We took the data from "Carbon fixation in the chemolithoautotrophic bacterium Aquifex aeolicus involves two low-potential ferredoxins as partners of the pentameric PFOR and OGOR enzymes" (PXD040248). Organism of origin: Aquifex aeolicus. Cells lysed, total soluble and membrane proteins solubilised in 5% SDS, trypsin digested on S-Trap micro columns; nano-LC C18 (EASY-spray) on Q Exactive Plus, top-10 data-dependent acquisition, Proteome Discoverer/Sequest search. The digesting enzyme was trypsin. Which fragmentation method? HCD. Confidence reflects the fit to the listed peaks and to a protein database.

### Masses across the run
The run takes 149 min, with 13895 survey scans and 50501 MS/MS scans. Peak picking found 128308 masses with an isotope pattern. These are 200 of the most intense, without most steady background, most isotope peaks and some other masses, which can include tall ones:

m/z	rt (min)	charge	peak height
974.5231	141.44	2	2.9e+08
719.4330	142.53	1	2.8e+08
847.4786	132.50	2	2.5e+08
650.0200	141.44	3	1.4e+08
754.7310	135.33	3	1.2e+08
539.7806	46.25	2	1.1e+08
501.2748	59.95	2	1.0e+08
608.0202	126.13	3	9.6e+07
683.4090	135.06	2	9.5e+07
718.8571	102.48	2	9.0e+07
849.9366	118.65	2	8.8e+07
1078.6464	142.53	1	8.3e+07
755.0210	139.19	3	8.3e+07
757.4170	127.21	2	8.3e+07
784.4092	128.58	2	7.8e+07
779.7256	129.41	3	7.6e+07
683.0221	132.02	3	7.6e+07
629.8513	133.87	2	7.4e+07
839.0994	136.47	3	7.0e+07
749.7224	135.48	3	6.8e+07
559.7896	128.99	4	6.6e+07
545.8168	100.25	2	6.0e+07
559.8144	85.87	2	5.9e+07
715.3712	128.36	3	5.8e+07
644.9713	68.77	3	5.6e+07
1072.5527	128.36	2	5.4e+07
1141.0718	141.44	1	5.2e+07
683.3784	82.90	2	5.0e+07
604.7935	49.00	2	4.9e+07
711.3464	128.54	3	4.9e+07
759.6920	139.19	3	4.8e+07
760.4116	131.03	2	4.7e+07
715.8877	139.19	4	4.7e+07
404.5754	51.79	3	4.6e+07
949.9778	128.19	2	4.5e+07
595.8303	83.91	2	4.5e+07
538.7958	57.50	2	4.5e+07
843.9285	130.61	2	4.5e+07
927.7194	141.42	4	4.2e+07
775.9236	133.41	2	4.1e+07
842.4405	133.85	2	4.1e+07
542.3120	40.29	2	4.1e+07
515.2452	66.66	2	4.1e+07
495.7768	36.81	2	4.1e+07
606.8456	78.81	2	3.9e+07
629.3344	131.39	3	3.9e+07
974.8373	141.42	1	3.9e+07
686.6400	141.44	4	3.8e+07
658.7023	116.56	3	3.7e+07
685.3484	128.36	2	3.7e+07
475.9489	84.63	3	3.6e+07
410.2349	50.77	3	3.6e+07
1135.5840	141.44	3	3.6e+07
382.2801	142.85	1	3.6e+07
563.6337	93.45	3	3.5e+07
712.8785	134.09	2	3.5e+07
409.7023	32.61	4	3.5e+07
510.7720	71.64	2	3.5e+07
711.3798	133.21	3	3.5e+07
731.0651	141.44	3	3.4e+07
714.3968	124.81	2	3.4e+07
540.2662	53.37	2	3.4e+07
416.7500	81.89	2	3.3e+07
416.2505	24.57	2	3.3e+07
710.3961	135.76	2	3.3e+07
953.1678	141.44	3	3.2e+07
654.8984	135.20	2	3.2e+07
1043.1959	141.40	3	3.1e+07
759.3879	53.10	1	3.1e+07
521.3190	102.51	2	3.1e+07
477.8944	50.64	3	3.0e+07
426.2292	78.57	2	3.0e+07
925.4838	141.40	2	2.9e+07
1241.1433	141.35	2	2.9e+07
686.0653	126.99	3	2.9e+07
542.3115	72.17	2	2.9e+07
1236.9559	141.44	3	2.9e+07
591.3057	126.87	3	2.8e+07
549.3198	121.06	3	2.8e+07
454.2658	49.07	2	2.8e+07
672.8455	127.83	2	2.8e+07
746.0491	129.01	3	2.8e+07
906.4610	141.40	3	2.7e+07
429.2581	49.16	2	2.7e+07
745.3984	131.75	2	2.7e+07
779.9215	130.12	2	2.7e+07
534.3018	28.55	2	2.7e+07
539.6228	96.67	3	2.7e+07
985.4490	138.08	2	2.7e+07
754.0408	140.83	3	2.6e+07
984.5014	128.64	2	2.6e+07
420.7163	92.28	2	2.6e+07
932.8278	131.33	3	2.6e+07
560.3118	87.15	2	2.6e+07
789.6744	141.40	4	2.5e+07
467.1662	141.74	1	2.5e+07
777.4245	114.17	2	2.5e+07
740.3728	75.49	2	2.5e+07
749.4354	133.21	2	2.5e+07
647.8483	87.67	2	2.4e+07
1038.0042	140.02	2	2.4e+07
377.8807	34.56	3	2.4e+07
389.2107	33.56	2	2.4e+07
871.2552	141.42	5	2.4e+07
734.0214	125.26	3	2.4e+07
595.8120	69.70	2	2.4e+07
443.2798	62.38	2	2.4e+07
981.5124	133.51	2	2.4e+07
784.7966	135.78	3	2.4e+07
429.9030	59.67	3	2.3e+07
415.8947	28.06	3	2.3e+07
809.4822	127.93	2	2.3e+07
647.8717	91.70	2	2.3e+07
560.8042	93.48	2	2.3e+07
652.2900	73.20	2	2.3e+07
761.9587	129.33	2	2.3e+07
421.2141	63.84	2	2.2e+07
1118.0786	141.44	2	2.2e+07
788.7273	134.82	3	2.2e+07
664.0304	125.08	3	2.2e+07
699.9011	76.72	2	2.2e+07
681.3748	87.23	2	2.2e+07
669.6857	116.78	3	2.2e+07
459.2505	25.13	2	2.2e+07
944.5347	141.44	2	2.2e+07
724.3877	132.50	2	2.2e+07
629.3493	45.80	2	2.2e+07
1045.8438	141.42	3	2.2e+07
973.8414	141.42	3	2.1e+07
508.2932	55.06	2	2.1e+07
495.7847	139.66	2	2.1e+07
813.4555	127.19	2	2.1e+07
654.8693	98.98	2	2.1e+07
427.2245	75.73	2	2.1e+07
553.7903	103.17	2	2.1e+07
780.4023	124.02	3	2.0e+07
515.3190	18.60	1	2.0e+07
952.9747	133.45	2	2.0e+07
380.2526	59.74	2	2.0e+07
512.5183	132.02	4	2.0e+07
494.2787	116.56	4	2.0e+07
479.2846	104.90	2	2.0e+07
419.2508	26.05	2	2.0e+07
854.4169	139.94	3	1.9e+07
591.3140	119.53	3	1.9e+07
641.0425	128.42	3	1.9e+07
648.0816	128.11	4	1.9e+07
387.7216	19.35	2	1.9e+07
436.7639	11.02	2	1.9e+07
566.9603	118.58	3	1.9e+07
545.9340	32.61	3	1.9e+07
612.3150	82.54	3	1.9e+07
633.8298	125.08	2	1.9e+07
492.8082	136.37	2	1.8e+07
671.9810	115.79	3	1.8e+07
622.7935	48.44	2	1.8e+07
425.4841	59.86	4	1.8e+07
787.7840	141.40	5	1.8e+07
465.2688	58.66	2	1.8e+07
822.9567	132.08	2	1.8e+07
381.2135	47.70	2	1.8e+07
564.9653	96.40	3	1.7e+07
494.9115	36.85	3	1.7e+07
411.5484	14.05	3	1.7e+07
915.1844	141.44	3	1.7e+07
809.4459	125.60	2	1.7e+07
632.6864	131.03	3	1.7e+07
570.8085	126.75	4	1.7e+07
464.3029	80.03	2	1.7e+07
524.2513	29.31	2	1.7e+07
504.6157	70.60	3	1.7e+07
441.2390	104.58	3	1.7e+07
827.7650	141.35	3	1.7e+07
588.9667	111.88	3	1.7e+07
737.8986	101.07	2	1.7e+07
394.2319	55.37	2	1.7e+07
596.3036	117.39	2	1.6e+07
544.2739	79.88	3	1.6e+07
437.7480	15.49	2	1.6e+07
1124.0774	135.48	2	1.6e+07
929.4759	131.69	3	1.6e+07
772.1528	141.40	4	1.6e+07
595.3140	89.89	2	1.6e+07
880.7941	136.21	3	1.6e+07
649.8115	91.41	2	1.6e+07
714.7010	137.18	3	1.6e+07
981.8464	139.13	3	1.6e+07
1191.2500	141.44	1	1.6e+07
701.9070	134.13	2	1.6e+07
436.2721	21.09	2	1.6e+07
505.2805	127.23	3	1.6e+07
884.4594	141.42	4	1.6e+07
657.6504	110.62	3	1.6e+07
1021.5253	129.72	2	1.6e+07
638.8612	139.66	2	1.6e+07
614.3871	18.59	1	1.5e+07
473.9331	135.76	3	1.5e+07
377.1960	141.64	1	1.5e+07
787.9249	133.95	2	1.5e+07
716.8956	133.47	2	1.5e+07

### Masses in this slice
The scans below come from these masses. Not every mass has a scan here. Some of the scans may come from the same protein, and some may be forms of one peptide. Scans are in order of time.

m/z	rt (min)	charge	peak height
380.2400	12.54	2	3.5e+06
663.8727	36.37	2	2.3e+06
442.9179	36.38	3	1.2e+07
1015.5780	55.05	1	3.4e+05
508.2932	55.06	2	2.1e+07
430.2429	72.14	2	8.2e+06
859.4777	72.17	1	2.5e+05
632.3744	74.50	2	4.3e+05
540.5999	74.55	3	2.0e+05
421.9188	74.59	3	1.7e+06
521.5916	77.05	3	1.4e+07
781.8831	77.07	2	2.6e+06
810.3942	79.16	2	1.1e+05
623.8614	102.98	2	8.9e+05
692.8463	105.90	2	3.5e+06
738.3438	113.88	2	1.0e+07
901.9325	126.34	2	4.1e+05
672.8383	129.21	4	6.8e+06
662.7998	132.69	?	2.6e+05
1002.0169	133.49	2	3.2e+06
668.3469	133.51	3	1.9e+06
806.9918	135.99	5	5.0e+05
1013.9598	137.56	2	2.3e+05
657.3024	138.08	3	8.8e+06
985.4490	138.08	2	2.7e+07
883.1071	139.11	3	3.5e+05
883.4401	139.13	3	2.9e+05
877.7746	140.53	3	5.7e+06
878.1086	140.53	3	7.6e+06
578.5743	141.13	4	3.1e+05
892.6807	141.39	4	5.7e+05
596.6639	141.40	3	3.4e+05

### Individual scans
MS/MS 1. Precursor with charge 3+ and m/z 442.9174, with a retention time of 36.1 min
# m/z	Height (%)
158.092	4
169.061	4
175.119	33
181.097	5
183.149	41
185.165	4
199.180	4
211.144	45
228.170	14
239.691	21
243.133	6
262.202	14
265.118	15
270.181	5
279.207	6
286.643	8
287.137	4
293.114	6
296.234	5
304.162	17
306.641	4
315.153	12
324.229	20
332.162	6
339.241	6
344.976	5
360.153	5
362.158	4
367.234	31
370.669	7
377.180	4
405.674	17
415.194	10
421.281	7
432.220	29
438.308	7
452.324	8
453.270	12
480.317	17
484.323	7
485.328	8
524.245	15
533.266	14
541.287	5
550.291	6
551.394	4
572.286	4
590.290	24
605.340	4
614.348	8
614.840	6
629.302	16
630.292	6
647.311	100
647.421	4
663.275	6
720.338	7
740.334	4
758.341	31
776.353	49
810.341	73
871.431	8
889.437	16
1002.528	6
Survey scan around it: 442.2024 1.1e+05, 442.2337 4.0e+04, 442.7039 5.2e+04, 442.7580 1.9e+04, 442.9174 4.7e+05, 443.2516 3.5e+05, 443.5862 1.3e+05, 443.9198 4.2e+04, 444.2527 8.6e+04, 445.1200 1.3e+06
Assignments:
647.311,y6
776.353,y7
211.144,b2-NH3
175.119,y1
758.341,y7-H2O
432.220,y3
590.290,y5
324.229,internal PLI
304.162,y2
629.302,y6-H2O
889.437,y8
228.170,b2
533.266,y4
453.270,internal PLIE
315.153,y6-H2O²⁺
415.194,y3-NH3
871.431,y8-H2O
286.643,y5-H2O²⁺
452.324,internal KPLI
421.281,b4-NH3
438.308,b4
339.241,internal KPL
550.291,y10²⁺
243.133,internal IE
1002.528,y9
541.287,y10-H2O²⁺
287.137,y2-NH3
158.092,y1-NH3
551.394,b5
Call: VKPLIEGGTQER (prob. 0.99)
From: cysteine desulfurase (nifS2, O66947)

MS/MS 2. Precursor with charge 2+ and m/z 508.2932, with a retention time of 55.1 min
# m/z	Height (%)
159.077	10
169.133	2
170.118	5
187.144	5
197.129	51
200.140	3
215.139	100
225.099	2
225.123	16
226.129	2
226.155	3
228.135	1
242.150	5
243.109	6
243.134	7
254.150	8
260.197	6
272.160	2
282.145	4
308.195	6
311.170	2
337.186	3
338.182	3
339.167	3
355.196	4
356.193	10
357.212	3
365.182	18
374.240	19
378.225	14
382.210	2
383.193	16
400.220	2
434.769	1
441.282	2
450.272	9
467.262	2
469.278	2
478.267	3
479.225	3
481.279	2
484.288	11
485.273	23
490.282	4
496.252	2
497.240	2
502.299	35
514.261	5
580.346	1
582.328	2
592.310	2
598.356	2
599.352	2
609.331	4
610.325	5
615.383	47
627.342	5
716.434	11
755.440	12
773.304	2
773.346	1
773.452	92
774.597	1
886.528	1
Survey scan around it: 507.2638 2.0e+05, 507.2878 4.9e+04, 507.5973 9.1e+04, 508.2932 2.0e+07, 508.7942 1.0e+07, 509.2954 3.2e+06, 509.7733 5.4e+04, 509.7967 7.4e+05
Assignments:
215.139,a2
773.452,y7
615.383,y5
502.299,y4
485.273,y4-NH3
374.240,y3
383.193,b4-H2O
225.123,b2-H2O
378.225,y7-H2O²⁺
755.440,y7-H2O
484.288,y4-H2O
716.434,y6
356.193,internal IQN
159.077,internal GT
243.134,b2
243.109,internal QN
308.195,y5²⁺
260.197,y2
242.150,internal IQ
282.145,b3-H2O
357.212,y3-NH3
200.140,internal NI-CO
469.278,internal IQNI
400.220,internal GTIQ
598.356,y5-NH3
272.160,a3
886.528,y8
228.135,internal NI
434.769,y8-H2O²⁺
Call: EIGTIQNIK (prob. 0.99)
From: cysteine desulfurase (nifS2, O66947)

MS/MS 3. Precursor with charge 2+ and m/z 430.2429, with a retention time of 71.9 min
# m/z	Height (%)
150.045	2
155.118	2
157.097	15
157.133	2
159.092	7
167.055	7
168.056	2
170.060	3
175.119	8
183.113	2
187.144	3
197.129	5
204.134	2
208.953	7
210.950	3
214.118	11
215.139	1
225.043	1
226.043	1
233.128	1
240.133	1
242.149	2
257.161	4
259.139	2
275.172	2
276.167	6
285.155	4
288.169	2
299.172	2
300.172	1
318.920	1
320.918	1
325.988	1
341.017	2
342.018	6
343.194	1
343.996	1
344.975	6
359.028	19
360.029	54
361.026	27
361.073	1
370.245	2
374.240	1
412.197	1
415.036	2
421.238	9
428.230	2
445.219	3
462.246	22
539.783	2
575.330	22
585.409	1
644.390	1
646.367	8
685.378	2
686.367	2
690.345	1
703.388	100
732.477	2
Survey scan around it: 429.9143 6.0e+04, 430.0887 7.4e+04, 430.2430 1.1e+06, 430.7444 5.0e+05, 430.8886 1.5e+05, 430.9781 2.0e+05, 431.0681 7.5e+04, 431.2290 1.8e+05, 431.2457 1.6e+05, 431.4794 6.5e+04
Assignments:
703.388,y6
462.246,y3
575.330,y4
157.097,b2
214.118,b3
421.238,precursor-H2O²⁺
175.119,y1
646.367,y5
159.092,imm(W)
276.167,y2
257.161,a4
285.155,b4
445.219,y3-NH3
288.169,y4²⁺
242.149,internal GAL
259.139,y2-NH3
686.367,y6-NH3
428.230,internal GALW
300.172,internal LW
343.194,y6-H2O²⁺
Call: GVGALWTR (prob. 0.99)
From: cysteine desulfurase (nifS2, O66947)

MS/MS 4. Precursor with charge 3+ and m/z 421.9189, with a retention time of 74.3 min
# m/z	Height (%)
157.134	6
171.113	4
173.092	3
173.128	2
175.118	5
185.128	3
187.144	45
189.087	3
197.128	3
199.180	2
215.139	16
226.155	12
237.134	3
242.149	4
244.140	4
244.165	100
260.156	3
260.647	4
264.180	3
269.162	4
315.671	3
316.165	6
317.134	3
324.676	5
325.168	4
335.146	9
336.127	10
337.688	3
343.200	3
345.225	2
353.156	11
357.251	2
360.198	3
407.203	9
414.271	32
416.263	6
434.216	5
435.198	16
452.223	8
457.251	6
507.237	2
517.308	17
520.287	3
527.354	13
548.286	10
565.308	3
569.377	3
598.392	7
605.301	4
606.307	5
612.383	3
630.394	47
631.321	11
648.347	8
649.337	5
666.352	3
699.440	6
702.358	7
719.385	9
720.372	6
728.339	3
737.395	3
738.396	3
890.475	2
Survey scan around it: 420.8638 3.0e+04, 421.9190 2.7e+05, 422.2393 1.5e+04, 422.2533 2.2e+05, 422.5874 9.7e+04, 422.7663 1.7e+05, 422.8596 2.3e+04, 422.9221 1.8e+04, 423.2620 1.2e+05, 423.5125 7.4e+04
Assignments:
244.165,y2
187.144,internal LT-CO
414.271,y4
435.198,b4-NH3
215.139,internal LT
527.354,y5
226.155,y2-H2O
353.156,b3
548.286,b5-NH3
336.127,b3-NH3
719.385,b7-H2O
335.146,b3-H2O
452.223,b4
648.347,b6-H2O
598.392,y6
699.440,y7
720.372,b7-NH3
157.134,internal AI-CO
324.676,b6-H2O²⁺
434.216,b4-H2O
171.113,internal IG
242.149,internal AIG
325.168,b6-NH3²⁺
197.128,internal LT-H2O
173.092,internal TA
360.198,b7-H2O²⁺
237.134,internal HV
565.308,b5
185.128,internal AI
666.352,b6
343.200,internal TAIG
737.395,b7
264.180,y5²⁺
890.475,b9-NH3
357.251,y3
Call: QSHVLTAIGIPK (prob. 0.99)
From: cysteine desulfurase (nifS2, O66947)

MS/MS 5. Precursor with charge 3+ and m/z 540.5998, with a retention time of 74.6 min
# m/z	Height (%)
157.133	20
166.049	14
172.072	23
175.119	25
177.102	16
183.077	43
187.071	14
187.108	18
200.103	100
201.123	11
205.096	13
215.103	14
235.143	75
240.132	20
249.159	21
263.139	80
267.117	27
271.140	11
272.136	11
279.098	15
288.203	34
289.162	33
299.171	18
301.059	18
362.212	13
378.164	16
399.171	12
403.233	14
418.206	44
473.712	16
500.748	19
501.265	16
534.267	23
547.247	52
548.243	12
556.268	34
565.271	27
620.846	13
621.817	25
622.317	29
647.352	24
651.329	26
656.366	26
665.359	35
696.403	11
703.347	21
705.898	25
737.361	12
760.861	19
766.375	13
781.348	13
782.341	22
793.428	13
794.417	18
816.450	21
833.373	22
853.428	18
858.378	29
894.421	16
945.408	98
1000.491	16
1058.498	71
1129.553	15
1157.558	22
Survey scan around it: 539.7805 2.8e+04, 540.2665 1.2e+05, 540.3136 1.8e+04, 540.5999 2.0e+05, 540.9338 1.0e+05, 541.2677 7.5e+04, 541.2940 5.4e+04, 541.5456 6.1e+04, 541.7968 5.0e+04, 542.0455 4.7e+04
Assignments:
418.206,y7-H2O²⁺
556.268,y9-H2O²⁺
622.317,y10²⁺ isotope
565.271,y9²⁺
621.817,y10²⁺
175.119,y1
703.347,y11²⁺
760.861,y12²⁺
500.748,y8²⁺
187.108,a2
853.428,y7
1000.491,y8
378.164,b3
1129.553,y9
215.103,b2
Call: VDYIEFTGH(cam)PTQR (prob. 0.70)
From: cysteine desulfurase (nifS2, O66947), if the peptide is right

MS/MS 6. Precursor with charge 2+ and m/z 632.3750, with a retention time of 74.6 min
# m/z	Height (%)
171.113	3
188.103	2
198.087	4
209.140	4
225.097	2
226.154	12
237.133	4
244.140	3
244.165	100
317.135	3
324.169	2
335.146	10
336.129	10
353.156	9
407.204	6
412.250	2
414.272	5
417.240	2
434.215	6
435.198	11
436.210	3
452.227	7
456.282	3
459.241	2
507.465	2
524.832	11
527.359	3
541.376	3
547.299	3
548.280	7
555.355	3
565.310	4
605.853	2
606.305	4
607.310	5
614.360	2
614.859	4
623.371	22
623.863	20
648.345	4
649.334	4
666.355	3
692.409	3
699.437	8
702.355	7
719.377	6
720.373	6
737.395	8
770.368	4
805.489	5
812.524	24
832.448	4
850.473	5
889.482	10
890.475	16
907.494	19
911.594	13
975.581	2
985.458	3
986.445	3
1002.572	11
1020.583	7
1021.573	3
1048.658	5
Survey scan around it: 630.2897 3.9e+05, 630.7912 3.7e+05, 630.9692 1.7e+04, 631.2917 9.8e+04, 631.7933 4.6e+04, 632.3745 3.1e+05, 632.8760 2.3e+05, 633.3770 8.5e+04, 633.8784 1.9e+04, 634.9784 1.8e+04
The same neutral mass as scan 4, at another charge and at about the same time. Shared peaks include that scan's b4, b5, b6, b7, y2, y4, y5 and y7.
Assignments:
244.165,y2
812.524,y8
623.371,precursor-H2O²⁺
623.863,precursor-NH3²⁺
907.494,b9
890.475,b9-NH3
911.594,y9
226.154,y2-H2O
1002.572,b10-H2O
524.832,y10²⁺
435.198,b4-NH3
889.482,b9-H2O
335.146,b3-H2O
336.129,b3-NH3
353.156,b3
737.395,b7
699.437,y7
1020.583,b10
452.227,b4
548.280,b5-NH3
434.215,b4-H2O
720.373,b7-NH3
719.377,b7-H2O
1048.658,y10
414.272,y4
850.473,b8
198.087,b2-H2O
565.310,b5
237.133,internal HV
648.345,b6-H2O
649.334,b6-NH3
209.140,internal HV-CO
666.355,b6
527.359,y5
547.299,b5-H2O
171.113,internal IG
324.169,internal SHV
188.103,a2
225.097,internal SH
Call: QSHVLTAIGIPK (prob. 0.99)
From: cysteine desulfurase (nifS2, O66947)

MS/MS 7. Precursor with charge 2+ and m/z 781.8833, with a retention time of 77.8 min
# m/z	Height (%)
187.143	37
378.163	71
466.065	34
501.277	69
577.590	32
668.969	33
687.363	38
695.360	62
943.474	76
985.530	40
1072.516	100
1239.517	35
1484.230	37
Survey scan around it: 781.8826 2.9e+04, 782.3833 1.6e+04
Assignments:
1072.516,y9
943.474,y8
378.163,b3
501.277,y4
695.360,y6
Call: VDYIEFTGHPTQR (prob. 0.90)
From: cysteine desulfurase (nifS2, O66947)

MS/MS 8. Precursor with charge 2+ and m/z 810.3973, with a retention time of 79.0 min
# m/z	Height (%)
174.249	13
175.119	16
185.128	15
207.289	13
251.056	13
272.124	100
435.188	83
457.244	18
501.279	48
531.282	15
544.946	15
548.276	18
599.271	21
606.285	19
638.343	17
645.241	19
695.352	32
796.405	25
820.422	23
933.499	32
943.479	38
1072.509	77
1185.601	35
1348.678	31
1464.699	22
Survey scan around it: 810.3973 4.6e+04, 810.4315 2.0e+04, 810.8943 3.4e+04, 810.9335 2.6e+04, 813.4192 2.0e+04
Against scan 7, this peptide measures about 57.03 Da heavier. Shared peaks include scan 7's y4, y6, y8 and y9. Moved by the same mass: that scan's b3 to 435.188.
Assignments:
272.124,b2
435.188,b3
1072.509,y9
501.279,y4
943.479,y8
1185.601,y10
695.352,y6
1348.678,y11
796.405,y7
548.276,b4
638.343,y5
175.119,y1
Call: (cam)-VDYIEFTGHPTQR (prob. 0.65); alternatively VD(cam)YIEFTGHPTQR (prob. 0.10)
Positional isomers that this scan does not fully resolve.
From: cysteine desulfurase (nifS2, O66947), if the peptide is right

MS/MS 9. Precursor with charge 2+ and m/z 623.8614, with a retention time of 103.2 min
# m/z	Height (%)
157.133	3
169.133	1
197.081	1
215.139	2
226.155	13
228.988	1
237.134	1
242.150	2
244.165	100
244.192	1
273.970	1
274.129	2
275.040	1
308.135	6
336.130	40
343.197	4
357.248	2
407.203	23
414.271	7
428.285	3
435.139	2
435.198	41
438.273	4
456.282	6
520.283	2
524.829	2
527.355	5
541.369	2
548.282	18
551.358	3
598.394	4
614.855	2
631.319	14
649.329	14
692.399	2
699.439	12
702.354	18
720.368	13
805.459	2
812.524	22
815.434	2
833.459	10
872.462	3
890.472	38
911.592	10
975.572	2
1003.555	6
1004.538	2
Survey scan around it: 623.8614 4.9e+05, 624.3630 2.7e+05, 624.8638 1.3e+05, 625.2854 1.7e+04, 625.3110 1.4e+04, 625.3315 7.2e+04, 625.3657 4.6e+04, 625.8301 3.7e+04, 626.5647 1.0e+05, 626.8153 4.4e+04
Against scan 4, the neutral mass is about 17.03 Da lighter. The peaks in common include that scan's y2, y3, y4, y5, y6 and y7. Shifted by that mass: that scan's b3 to 336.130, b4 to 435.198, b5 to 548.282, b6 to 649.329, b7 to 720.368.
Assignments:
244.165,y2
435.198,b4
336.130,b3
890.472,b9
407.203,a4
812.524,y8
702.354,b7-H2O
548.282,b5
649.329,b6
631.319,b6-H2O
226.155,y2-H2O
720.368,b7
699.439,y7
911.592,y9
414.271,y4
1003.555,b10
308.135,a3
527.355,y5
598.394,y6
343.197,internal TAIG
872.462,b9-H2O
215.139,internal LT
524.829,y10²⁺
614.855,precursor-H2O²⁺
815.434,b8-H2O
242.150,internal AIG
357.248,y3
237.134,internal HV
Call: (pyro)-QSHVLTAIGIPK (prob. 0.99)
From: cysteine desulfurase (nifS2, O66947)

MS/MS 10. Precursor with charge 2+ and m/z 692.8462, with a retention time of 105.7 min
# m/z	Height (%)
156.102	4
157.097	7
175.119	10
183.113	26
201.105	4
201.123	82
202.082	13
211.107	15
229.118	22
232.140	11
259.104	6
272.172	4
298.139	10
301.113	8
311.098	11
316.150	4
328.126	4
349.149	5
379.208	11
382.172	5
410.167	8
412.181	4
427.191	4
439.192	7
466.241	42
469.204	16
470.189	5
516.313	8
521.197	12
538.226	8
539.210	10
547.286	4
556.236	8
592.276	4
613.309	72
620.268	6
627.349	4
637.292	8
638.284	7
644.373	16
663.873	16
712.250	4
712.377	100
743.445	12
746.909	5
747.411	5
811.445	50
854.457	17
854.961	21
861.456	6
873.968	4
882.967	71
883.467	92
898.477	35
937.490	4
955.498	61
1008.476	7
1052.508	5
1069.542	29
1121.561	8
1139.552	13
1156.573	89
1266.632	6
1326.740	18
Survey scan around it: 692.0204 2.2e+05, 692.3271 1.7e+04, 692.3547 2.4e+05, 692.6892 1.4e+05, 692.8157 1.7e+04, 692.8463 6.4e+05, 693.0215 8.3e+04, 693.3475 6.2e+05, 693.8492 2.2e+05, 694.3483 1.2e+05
Assignments:
712.377,y6
1156.573,y11
201.123,a2
613.309,y5
955.498,y9
811.445,y7
466.241,y4
898.477,y8
1069.542,y10
229.118,b2
469.204,b5-H2O
211.107,b2-H2O
202.082,internal SN
1139.552,y11-NH3
379.208,y3
232.140,y2
298.139,b3-H2O
175.119,y1
556.236,b6-H2O
259.104,internal SNG
1052.508,y10-NH3
470.189,b5-NH3
316.150,b3
412.181,b4-H2O
937.490,y9-H2O
Call: EVSNGSVVFSFGR (prob. 0.99)
From: cysteine desulfurase (nifS2, O66947)

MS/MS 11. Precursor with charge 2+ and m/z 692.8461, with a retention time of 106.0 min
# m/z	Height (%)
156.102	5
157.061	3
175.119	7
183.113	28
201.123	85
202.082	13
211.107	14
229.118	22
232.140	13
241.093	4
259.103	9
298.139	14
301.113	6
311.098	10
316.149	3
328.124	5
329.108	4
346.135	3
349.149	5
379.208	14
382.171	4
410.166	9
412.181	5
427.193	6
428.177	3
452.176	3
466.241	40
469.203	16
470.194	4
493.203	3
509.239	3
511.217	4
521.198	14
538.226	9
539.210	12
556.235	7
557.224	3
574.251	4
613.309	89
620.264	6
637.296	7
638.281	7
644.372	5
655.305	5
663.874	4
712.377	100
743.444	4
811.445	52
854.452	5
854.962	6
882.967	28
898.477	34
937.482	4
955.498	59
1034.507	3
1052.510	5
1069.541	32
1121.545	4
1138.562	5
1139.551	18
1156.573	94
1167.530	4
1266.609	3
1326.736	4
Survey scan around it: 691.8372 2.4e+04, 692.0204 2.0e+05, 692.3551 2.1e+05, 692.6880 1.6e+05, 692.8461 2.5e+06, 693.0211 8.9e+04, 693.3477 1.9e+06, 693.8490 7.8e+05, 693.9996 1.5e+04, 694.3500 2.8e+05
The same precursor as scan 10 and at about the same time. Recurring here: that scan's y4, y5, y6, y7, y8, y9, y10 and y11.
Assignments:
712.377,y6
1156.573,y11
613.309,y5
201.123,a2
955.498,y9
811.445,y7
466.241,y4
898.477,y8
1069.541,y10
229.118,b2
1139.551,y11-NH3
469.203,b5-H2O
379.208,y3
211.107,b2-H2O
298.139,b3-H2O
232.140,y2
202.082,internal SN
259.103,internal SNG
556.235,b6-H2O
175.119,y1
1138.562,y11-H2O
1052.510,y10-NH3
412.181,b4-H2O
655.305,b7-H2O
241.093,internal SNG-H2O
574.251,b6
937.482,y9-H2O
557.224,b6-NH3
316.149,b3
346.135,internal SNGS
Call: EVSNGSVVFSFGR (prob. 0.99)
From: cysteine desulfurase (nifS2, O66947)

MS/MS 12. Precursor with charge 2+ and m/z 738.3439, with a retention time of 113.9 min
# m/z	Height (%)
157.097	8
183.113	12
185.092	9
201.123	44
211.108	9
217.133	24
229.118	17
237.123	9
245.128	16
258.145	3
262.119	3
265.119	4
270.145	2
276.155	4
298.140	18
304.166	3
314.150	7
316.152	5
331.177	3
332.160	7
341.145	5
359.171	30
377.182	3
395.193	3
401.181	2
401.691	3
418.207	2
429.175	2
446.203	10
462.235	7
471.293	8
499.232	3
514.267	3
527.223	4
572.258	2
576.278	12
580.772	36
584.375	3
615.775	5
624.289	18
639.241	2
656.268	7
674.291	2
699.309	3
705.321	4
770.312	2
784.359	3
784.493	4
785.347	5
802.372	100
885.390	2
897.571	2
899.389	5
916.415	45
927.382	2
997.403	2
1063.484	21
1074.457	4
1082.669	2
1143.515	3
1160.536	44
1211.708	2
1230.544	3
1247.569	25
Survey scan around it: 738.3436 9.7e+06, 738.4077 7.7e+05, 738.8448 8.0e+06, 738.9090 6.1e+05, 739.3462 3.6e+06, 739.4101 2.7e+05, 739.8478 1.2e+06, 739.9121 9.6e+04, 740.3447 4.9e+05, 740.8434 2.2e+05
Assignments:
802.372,y6
916.415,y7
201.123,a2
1160.536,y9
580.772,y9²⁺
359.171,internal PFN
1247.569,y10
217.133,internal PF-CO
1063.484,y8
298.140,b3-H2O
624.289,y10²⁺
229.118,b2
245.128,internal PF
576.278,y4
446.203,internal SPFN
185.092,internal SP
211.108,b2-H2O
157.097,internal SP-CO
462.235,y3
332.160,internal SPF
656.268,internal PENWE
314.150,internal SPF-H2O
785.347,y6-NH3
899.389,y7-NH3
615.775,y10-NH3²⁺
341.145,internal NPE
316.152,b3
276.155,y2
705.321,y5
527.223,internal PENW
1143.515,y9-NH3
258.145,y2-H2O
395.193,b4-H2O
262.119,internal FN
699.309,internal PFNPEN
784.359,y6-H2O
401.691,y6²⁺
1230.544,y10-NH3
572.258,y9-NH3²⁺
Call: EVSPFNPENWEK (prob. 0.99)
From: cysteine desulfurase (nifS2, O66947)

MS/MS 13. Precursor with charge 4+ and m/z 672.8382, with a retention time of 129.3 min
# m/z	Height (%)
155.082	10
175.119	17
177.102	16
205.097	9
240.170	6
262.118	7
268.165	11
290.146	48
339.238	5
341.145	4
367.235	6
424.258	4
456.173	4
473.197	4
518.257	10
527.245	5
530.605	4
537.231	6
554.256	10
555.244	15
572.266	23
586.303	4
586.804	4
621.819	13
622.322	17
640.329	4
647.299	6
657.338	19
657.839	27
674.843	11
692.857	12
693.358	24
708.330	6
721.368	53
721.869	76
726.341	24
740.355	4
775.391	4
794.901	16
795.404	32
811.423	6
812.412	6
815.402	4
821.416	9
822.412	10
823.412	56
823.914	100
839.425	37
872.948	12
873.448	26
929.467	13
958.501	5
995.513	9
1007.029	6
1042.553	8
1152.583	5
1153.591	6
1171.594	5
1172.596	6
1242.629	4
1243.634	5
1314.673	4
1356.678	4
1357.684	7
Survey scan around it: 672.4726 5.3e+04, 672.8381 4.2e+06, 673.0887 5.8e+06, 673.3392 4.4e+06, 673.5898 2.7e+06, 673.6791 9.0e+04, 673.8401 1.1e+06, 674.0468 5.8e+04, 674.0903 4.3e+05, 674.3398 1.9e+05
Assignments: none made
Call: unassigned

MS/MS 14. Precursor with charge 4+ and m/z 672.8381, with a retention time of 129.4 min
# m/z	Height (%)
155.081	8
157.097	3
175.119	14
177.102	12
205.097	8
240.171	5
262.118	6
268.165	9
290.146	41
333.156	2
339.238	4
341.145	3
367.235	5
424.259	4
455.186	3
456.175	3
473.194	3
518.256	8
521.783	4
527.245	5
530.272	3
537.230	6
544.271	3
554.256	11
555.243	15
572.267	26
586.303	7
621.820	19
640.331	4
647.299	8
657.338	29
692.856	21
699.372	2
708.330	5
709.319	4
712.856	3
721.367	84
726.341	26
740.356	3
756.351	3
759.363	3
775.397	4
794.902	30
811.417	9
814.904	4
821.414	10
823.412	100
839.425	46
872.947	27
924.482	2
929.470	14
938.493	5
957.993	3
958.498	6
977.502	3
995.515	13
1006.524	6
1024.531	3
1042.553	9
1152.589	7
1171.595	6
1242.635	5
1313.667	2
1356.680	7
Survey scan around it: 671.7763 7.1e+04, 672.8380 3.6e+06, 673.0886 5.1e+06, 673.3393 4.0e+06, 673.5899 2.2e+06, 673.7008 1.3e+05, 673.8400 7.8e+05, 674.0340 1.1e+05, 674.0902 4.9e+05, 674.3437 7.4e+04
Assignments: none made
Call: no peptide assigned

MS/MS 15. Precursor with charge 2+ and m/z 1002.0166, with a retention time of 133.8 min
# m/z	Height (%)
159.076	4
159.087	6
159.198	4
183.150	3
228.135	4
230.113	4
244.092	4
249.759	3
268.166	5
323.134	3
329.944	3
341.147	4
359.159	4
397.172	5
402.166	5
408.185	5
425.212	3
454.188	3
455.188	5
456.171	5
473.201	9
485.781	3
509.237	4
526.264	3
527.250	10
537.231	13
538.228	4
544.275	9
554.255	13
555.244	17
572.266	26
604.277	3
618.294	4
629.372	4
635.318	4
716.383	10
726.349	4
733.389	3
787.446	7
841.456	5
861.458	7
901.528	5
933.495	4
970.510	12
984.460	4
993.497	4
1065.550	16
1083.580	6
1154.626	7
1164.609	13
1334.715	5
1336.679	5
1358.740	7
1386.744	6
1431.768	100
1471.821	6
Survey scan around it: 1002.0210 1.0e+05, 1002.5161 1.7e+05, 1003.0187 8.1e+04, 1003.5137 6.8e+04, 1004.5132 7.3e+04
Assignments:
1431.768,y15
572.266,b6
555.244,b6-NH3
1065.550,y11
554.255,b6-H2O
1164.609,y12
716.383,y15²⁺
544.275,a6
473.201,b5
861.458,y9
1334.715,y14
456.171,b5-NH3
455.188,b5-H2O
268.166,internal PGI
159.076,internal GT
341.147,b4-H2O
244.092,internal EN
993.497,precursor-NH3²⁺
726.349,b8
230.113,b3
359.159,b4
733.389,y7
Call: AGTENVPGIVGFGAAAELAMK (prob. 0.99)
From: cysteine desulfurase (nifS2, O66947)

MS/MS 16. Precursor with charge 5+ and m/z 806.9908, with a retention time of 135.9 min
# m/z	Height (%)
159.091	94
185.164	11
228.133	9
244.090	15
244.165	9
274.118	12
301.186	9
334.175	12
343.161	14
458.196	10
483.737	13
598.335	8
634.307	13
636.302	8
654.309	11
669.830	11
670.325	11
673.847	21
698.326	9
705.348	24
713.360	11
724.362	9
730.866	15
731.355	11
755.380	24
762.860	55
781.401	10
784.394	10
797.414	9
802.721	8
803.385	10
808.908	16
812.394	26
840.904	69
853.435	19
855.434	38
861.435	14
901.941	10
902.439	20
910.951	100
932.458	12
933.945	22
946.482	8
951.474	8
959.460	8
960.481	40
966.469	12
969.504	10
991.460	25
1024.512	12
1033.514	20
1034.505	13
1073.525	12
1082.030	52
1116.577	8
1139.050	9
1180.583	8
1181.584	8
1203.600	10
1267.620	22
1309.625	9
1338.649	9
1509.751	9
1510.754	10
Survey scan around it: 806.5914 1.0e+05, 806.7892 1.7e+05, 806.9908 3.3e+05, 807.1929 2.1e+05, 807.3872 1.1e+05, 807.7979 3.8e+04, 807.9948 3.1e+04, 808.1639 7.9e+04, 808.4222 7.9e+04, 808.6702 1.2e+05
Assignments:
910.951,b17²⁺
159.091,imm(W)
840.904,y16²⁺
762.860,y14²⁺
1082.030,b20²⁺
960.481,b18²⁺
855.434,b8
812.394,y15²⁺
991.460,y18²⁺
705.348,y13²⁺
755.380,b14²⁺
933.945,y17²⁺
1267.620,y11
673.847,b13²⁺
1033.514,y9
902.439,b17-H2O²⁺ isotope
853.435,b16²⁺
808.908,y16-CH4SO²⁺
244.090,internal QD
730.866,y14-CH4SO²⁺
343.161,internal DVQ
861.435,y7
634.307,y11²⁺
932.458,y8
1024.512,b19²⁺
1073.525,b20-NH3²⁺
654.309,internal PVDVQD
185.164,a2
670.325,y12²⁺ isotope
669.830,y12²⁺
713.360,b6
901.941,b17-H2O²⁺
1510.754,b14 isotope
784.394,b7
803.385,y15-H2O²⁺
1509.751,b14
724.362,y6
1338.649,y12
244.165,y2
228.133,internal VQ
301.186,y3
959.460,y18-CH4SO²⁺
1181.584,y10 isotope
951.474,b18-H2O²⁺
802.721,b22³⁺
1116.577,y10-CH4SO
1180.583,y10
598.335,b5
Call: VIFHTDAAPSLGHYPVDVQDWGVDAASFTAHLM(ox)YGPK with an M+2 precursor (prob. 0.99)
From: cysteine desulfurase (nifS2, O66947)

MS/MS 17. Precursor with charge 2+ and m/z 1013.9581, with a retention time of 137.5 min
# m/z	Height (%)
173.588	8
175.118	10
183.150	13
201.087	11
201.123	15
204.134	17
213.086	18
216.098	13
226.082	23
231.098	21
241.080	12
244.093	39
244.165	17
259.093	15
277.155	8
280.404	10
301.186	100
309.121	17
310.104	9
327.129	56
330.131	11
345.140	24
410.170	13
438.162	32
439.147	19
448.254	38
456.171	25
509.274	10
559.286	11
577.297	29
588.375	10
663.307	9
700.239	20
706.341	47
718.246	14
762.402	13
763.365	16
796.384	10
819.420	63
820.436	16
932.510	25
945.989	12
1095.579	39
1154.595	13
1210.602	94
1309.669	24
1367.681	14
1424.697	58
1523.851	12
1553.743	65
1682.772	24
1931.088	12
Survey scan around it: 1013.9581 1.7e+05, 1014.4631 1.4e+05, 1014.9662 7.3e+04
Assignments: none made
Call: none found

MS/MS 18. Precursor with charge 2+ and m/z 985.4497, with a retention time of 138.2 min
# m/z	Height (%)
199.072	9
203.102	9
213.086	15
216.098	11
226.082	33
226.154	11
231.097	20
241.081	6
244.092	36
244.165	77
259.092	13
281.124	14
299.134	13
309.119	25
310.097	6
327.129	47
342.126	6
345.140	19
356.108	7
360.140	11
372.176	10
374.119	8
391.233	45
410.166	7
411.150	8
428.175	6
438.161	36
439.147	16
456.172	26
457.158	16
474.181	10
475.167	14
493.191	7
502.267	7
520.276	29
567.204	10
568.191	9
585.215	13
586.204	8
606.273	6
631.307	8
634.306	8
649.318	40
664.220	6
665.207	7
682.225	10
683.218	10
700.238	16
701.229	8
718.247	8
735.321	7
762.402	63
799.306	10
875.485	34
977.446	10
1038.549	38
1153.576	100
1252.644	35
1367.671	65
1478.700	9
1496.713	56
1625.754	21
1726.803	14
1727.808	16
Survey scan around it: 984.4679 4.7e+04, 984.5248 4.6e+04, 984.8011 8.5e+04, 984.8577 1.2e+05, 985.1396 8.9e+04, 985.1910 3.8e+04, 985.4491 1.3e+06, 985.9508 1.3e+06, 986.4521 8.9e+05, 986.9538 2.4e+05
Assignments:
1153.576,y9
244.165,y2
1367.671,y11
762.402,y6
1496.713,y12
327.129,b3-H2O
391.233,y3
649.318,y5
1038.549,y8
244.092,b2
1252.644,y10
875.485,y7
226.082,b2-H2O
520.276,y4
456.172,b4-H2O
1625.754,y13
231.097,internal TE
345.140,b3
700.238,b6-H2O
1727.808,y14 isotope
457.158,b4-NH3
213.086,internal TE-H2O
475.167,internal TEED
1726.803,y14
585.215,b5-H2O
259.092,internal EE
360.140,internal TEE
216.098,a2
226.154,y2-H2O
799.306,b7-H2O
474.181,b4
372.176,internal LEE
1478.700,y12-H2O
203.102,internal TE-CO
718.247,b6
586.204,b5-NH3
701.229,b6-NH3
374.119,internal EED
631.307,y5-H2O
356.108,internal EED-H2O
493.191,internal DVDY
502.267,y4-H2O
241.081,internal EE-H2O
342.126,internal TEE-H2O
Call: ENTEEDVDYILEEFPK (prob. 0.99)
From: cysteine desulfurase (nifS2, O66947)

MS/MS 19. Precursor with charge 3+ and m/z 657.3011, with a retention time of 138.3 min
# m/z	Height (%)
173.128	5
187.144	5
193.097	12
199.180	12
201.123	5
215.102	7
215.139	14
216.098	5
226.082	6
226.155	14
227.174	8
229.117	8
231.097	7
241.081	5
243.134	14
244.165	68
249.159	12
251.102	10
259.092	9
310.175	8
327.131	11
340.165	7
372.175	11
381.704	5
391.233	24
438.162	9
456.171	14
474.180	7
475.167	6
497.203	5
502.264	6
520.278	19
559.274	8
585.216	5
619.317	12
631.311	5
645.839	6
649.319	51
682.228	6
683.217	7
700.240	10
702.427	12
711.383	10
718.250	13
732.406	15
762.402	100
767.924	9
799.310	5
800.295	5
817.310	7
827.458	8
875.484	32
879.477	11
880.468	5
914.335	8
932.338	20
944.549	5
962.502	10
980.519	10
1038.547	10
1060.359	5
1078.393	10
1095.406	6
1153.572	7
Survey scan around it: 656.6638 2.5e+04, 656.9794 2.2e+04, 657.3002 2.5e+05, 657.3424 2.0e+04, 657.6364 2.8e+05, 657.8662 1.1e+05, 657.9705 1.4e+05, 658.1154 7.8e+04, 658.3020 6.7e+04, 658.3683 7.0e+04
The same neutral mass as scan 18, in a different charge state and at about the same time. The peaks in common include scan 18's y2, y3, y4, y5, y6, y7, y8 and y9.
Assignments:
762.402,y6
244.165,y2
649.319,y5
875.484,y7
391.233,y3
932.338,b8
520.278,y4
243.134,internal LE
215.139,internal LE-CO
226.155,y2-H2O
456.171,b4-H2O
718.250,b6
199.180,internal IL-CO
372.175,internal LEE
327.131,b3-H2O
700.240,b6-H2O
1078.393,b9-NH3
1038.547,y8
259.092,internal EE
227.174,internal IL
914.335,b8-H2O
474.180,b4
215.102,internal DV
231.097,internal TE
1153.572,y9
817.310,b7
226.082,b2-H2O
1095.406,b9
475.167,internal TEED
502.264,y4-H2O
800.295,b7-NH3
799.310,b7-H2O
631.311,y5-H2O
585.216,b5-H2O
241.081,internal EE-H2O
381.704,y6²⁺
216.098,a2
Call: ENTEEDVDYILEEFPK (prob. 0.99)
From: cysteine desulfurase (nifS2, O66947)

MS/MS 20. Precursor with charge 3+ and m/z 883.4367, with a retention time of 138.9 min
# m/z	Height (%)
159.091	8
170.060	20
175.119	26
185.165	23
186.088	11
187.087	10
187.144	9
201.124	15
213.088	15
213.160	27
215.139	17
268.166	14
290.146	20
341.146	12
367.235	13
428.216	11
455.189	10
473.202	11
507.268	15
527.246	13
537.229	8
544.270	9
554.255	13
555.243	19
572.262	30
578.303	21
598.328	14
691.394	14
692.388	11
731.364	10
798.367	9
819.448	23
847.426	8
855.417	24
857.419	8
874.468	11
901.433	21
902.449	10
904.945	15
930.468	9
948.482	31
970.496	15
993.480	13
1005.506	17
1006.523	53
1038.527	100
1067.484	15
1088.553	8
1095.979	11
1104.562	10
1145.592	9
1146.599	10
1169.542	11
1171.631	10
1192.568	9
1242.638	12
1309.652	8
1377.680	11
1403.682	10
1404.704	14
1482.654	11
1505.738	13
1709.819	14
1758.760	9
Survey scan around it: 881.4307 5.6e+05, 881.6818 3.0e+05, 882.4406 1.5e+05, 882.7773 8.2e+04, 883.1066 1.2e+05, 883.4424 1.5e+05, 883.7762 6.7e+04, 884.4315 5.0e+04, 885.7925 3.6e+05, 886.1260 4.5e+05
Assignments:
1038.527,y20²⁺
1006.523,y20-CH4SO²⁺
572.262,b6
175.119,y1
855.417,y16²⁺
290.146,y2
555.243,b6-NH3
904.945,y17²⁺
1709.819,y16
268.166,internal PGI
1505.738,y14
554.255,b6-H2O
367.235,internal VPGI
993.480,y8
341.146,b4-H2O
1242.638,y11-CH4SO
1377.680,y12
473.202,b5
455.189,b5-H2O
544.270,a6
1088.553,y9-H2O
Call: AGTENVPGIVGFGAAAELAM(ox)KELDDR with an M+1 precursor (prob. 0.90)
From: cysteine desulfurase (nifS2, O66947)

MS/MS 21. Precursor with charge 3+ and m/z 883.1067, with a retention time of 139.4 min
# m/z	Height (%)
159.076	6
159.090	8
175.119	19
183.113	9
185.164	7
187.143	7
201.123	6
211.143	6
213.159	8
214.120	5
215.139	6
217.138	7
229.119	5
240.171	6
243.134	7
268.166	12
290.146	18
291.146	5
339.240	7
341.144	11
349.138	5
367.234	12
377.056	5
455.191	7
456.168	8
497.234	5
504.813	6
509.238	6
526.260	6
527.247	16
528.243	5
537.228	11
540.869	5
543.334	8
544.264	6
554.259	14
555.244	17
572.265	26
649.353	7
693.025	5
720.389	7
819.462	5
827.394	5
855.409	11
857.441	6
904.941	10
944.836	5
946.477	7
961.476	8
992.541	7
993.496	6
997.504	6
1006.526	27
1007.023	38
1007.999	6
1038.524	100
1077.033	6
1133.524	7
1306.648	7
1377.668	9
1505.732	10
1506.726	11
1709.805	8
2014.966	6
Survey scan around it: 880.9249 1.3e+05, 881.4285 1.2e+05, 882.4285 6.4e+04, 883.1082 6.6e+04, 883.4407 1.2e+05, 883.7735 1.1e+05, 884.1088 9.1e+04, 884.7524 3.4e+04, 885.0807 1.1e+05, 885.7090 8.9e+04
Relative to scan 15, the neutral mass is about 644.28 Da heavier. The peaks in common include scan 15's b6. Shifted by that mass, divided by the ion's charge: that scan's y7 to 1377.668 (y12 here), y9 to 1505.732 (y14 here), y11 to 1709.805 (y16 here), y15²⁺ to 1038.524 (y20²⁺ here).
Assignments:
1038.524,y20²⁺
1007.023,y20-CH4SO²⁺ isotope
1006.526,y20-CH4SO²⁺
572.265,b6
175.119,y1
290.146,y2
555.244,b6-NH3
554.259,b6-H2O
268.166,internal PGI
367.234,internal VPGI
855.409,y16²⁺
341.144,b4-H2O
1506.726,y14 isotope
1505.732,y14
904.941,y17²⁺
1377.668,y12
1709.805,y16
456.168,b5-NH3
213.159,internal IV
961.476,y18²⁺
243.134,internal EL
1306.648,y11
455.191,b5-H2O
185.164,internal IV-CO
215.139,internal EL-CO
159.076,internal GT
201.123,internal LD-CO
497.234,y8²⁺
214.120,internal NV
229.119,internal LD
Call: AGTENVPGIVGFGAAAELAM(ox)KELDDR (prob. 0.90)
From: cysteine desulfurase (nifS2, O66947)

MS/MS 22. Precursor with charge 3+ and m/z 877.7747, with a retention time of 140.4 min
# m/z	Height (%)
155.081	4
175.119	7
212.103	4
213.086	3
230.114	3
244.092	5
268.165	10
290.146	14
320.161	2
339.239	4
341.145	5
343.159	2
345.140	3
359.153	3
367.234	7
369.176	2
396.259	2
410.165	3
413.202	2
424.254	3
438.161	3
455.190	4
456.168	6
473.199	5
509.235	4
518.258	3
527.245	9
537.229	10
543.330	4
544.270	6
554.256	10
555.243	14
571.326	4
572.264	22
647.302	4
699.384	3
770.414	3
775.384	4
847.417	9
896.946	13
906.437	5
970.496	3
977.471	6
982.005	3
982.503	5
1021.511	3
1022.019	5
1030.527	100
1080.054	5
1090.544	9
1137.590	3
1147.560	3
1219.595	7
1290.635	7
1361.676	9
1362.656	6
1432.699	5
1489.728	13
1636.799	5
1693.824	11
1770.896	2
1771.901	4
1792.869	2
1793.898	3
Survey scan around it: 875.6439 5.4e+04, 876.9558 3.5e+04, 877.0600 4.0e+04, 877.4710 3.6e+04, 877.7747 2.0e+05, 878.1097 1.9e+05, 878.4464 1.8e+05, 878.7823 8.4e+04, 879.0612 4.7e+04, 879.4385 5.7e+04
Relative to scan 21, this peptide measures about 16.00 Da lighter. Recurring here: that scan's b6, y1 and y2. Moved by the same mass, divided by the ion's charge: that scan's y11 to 1290.635, y12 to 1361.676, y14 to 1489.728, y16 to 1693.824, y16²⁺ to 847.417.
Assignments:
1030.527,y20²⁺
572.264,b6
290.146,y2
555.243,b6-NH3
1489.728,y14
896.946,y17²⁺
1693.824,y16
268.165,internal PGI
554.256,b6-H2O
1090.544,y9
1361.676,y12
847.417,y16²⁺
367.234,internal VPGI
175.119,y1
1290.635,y11
1219.595,y10
977.471,y8
456.168,b5-NH3
544.270,a6
1432.699,y13
341.145,b4-H2O
473.199,b5
906.437,y7
1636.799,y15
1080.054,y21²⁺
982.503,y19²⁺ isotope
244.092,internal EN
1022.019,y20-NH3²⁺
155.081,internal PG
212.103,b3-H2O
571.326,internal PGIVGF
647.302,y5
775.384,y6
455.190,b5-H2O
230.114,b3
982.005,y19²⁺
424.254,internal PGIVG
345.140,internal TEN
518.258,y4
1021.511,y20-H2O²⁺
359.153,b4
1792.869,y17
343.159,internal ENV
Call: AGTENVPGIVGFGAAAELAMKELDDR (prob. 0.99)
From: cysteine desulfurase (nifS2, O66947)

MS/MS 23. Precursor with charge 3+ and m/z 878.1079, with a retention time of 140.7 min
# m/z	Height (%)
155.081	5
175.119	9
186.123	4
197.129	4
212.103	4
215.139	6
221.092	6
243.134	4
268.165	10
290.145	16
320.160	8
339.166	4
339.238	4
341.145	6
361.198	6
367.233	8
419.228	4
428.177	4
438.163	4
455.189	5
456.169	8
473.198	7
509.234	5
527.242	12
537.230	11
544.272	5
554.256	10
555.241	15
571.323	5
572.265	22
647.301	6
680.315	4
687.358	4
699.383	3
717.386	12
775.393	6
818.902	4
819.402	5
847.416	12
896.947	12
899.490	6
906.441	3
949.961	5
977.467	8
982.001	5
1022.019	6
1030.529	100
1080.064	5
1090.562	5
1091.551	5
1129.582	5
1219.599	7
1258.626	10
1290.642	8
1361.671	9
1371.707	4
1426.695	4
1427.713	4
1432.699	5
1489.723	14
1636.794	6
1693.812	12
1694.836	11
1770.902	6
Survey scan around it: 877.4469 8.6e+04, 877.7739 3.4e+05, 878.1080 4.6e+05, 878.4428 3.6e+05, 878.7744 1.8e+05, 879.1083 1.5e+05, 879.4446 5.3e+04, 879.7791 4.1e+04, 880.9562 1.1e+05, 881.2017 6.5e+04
Assignments:
1030.529,y20²⁺
572.265,b6
290.145,y2
555.241,b6-NH3
1489.723,y14
896.947,y17²⁺
1693.812,y16
847.416,y16²⁺
268.165,internal PGI
554.256,b6-H2O
1361.671,y12
175.119,y1
1290.642,y11
456.169,b5-NH3
977.467,y8
367.233,internal VPGI
473.198,b5
1219.599,y10
1022.019,y20-NH3²⁺
215.139,internal EL-CO
647.301,y5
1636.794,y15
775.393,y6
341.145,b4-H2O
1090.562,y9
544.272,a6
571.323,internal PGIVGF
155.081,internal PG
1432.699,y13
982.001,y19²⁺
455.189,b5-H2O
1080.064,y21²⁺
819.402,y15²⁺ isotope
197.129,internal VP
243.134,internal EL
212.103,b3-H2O
818.902,y15²⁺
906.441,y7
Call: AGTENVPGIVGFGAAAELAMKELDDR with an M+1 precursor (prob. 0.99)
From: cysteine desulfurase (nifS2, O66947)

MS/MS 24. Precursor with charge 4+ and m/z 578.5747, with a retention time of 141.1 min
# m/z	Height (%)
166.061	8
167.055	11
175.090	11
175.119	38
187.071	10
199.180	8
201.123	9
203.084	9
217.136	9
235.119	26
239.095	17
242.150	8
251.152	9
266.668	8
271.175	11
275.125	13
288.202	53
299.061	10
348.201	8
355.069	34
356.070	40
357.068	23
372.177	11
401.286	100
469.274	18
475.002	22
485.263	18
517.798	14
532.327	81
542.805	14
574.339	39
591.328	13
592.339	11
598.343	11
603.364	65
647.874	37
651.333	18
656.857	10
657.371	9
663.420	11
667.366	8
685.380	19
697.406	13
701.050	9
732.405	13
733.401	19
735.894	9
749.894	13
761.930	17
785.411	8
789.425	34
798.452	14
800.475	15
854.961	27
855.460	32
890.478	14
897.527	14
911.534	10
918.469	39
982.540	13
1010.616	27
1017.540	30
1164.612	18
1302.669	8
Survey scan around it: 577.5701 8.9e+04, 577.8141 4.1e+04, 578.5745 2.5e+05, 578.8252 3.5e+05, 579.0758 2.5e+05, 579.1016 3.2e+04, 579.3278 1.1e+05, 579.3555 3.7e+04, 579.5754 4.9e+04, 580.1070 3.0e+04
Assignments:
401.286,y3
532.327,y4
603.364,y5
288.202,y2
918.469,y8
574.339,b10²⁺
175.119,y1
647.874,b11²⁺
789.425,y7
855.460,b15²⁺ isotope
1017.540,y9
1010.616,b9
854.961,b15²⁺
235.119,internal PH
733.401,y19³⁺
685.380,b6
485.263,b4
651.333,y11²⁺
1164.612,y10
761.930,b13²⁺
798.452,b7
890.478,b16²⁺
275.125,internal HH
732.405,y6
982.540,y17²⁺
697.406,b12²⁺
598.343,b5
175.090,internal AM-CO
271.175,y2-NH3
372.177,internal PHH
187.071,internal EG
203.084,internal AM
251.152,internal HL
201.123,internal LS
701.050,y18³⁺
348.201,b3
667.366,b6-H2O
266.668,y4²⁺
Call: LPHHLSIIVHFVEGEAMLLR (prob. 0.99)
From: cysteine desulfurase (nifS2, O66947)

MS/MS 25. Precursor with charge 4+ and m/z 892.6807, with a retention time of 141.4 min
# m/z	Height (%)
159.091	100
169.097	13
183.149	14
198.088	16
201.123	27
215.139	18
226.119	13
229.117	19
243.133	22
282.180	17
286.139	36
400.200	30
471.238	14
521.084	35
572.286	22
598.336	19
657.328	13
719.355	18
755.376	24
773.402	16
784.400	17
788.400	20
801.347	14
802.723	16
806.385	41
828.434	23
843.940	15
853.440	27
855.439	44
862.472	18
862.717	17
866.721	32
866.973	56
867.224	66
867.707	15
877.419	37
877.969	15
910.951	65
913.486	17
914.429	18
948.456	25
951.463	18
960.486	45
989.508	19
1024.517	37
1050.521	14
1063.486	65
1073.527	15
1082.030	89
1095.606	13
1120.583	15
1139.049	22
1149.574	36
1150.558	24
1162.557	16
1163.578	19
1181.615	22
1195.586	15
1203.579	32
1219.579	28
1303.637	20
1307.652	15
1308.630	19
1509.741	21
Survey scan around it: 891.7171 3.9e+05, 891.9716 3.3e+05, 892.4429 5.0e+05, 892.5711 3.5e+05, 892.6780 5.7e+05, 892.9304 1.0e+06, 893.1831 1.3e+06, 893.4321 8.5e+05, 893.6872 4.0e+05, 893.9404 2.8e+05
Assignments:
159.091,imm(W)
1082.030,b20²⁺
1063.486,y10
910.951,b17²⁺
960.486,b18²⁺
855.439,b8
806.385,y7
1024.517,b19²⁺
877.419,y8
286.139,internal VDA
1203.579,b22²⁺
400.200,y3
1219.579,y12
853.440,b16²⁺
201.123,internal SL
948.456,y9
755.376,b14²⁺
572.286,y5
1509.741,b14
598.336,b5
719.355,y6
784.400,b7
802.723,b22³⁺
1162.557,y11
471.238,y4
169.097,internal AP
Call: VIFHTDAAPSLGHYPVDVQDWGVDAASFTAHLM (prob. 0.99)
From: cysteine desulfurase (nifS2, O66947)

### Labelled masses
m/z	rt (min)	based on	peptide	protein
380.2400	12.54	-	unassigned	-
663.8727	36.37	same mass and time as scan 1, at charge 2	VKPLIEGGTQER	nifS2
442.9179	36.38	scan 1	VKPLIEGGTQER	nifS2
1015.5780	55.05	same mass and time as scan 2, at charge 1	EIGTIQNIK	nifS2
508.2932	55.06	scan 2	EIGTIQNIK	nifS2
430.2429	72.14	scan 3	GVGALWTR	nifS2
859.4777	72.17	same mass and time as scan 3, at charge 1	GVGALWTR	nifS2
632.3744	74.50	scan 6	QSHVLTAIGIPK	nifS2
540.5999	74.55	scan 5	VDYIEFTGH(cam)PTQR (uncertain)	nifS2, if the peptide is right
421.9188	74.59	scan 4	QSHVLTAIGIPK	nifS2
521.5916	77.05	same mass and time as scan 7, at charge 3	VDYIEFTGHPTQR	nifS2
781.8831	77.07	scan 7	VDYIEFTGHPTQR	nifS2
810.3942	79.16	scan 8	(cam)-VDYIEFTGHPTQR (uncertain)	nifS2, if the peptide is right
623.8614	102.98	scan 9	(pyro)-QSHVLTAIGIPK	nifS2
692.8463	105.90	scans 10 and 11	EVSNGSVVFSFGR	nifS2
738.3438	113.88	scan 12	EVSPFNPENWEK	nifS2
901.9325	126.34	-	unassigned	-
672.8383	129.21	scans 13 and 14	unassigned	-
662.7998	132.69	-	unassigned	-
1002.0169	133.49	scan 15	AGTENVPGIVGFGAAAELAMK	nifS2
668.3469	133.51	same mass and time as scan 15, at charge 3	AGTENVPGIVGFGAAAELAMK	nifS2
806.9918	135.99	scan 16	VIFHTDAAPSLGHYPVDVQDWGVDAASFTAHLM(ox)YGPK with an M+2 precursor	nifS2
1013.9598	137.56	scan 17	unassigned	-
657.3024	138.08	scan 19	ENTEEDVDYILEEFPK	nifS2
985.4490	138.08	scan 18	ENTEEDVDYILEEFPK	nifS2
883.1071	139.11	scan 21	AGTENVPGIVGFGAAAELAM(ox)KELDDR	nifS2
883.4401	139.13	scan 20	AGTENVPGIVGFGAAAELAM(ox)KELDDR with an M+1 precursor	nifS2
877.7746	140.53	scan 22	AGTENVPGIVGFGAAAELAMKELDDR	nifS2
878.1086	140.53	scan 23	AGTENVPGIVGFGAAAELAMKELDDR with an M+1 precursor	nifS2
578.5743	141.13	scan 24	LPHHLSIIVHFVEGEAMLLR	nifS2
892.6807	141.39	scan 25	VIFHTDAAPSLGHYPVDVQDWGVDAASFTAHLM	nifS2
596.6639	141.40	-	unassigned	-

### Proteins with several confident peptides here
- Scans 1, 2, 3, 4, 6, 7, 9, 10, 11, 12, 15, 16, 18, 19, 20, 21, 22, 23, 24 and 25: 13 peptides of cysteine desulfurase (nifS2, O66947). These scans cover residues 160-168, 181-225, 230-241, 245-270, 289-321, 342-382 and 389-400 of its 406 residues. Scans 5 and 8 may belong here too.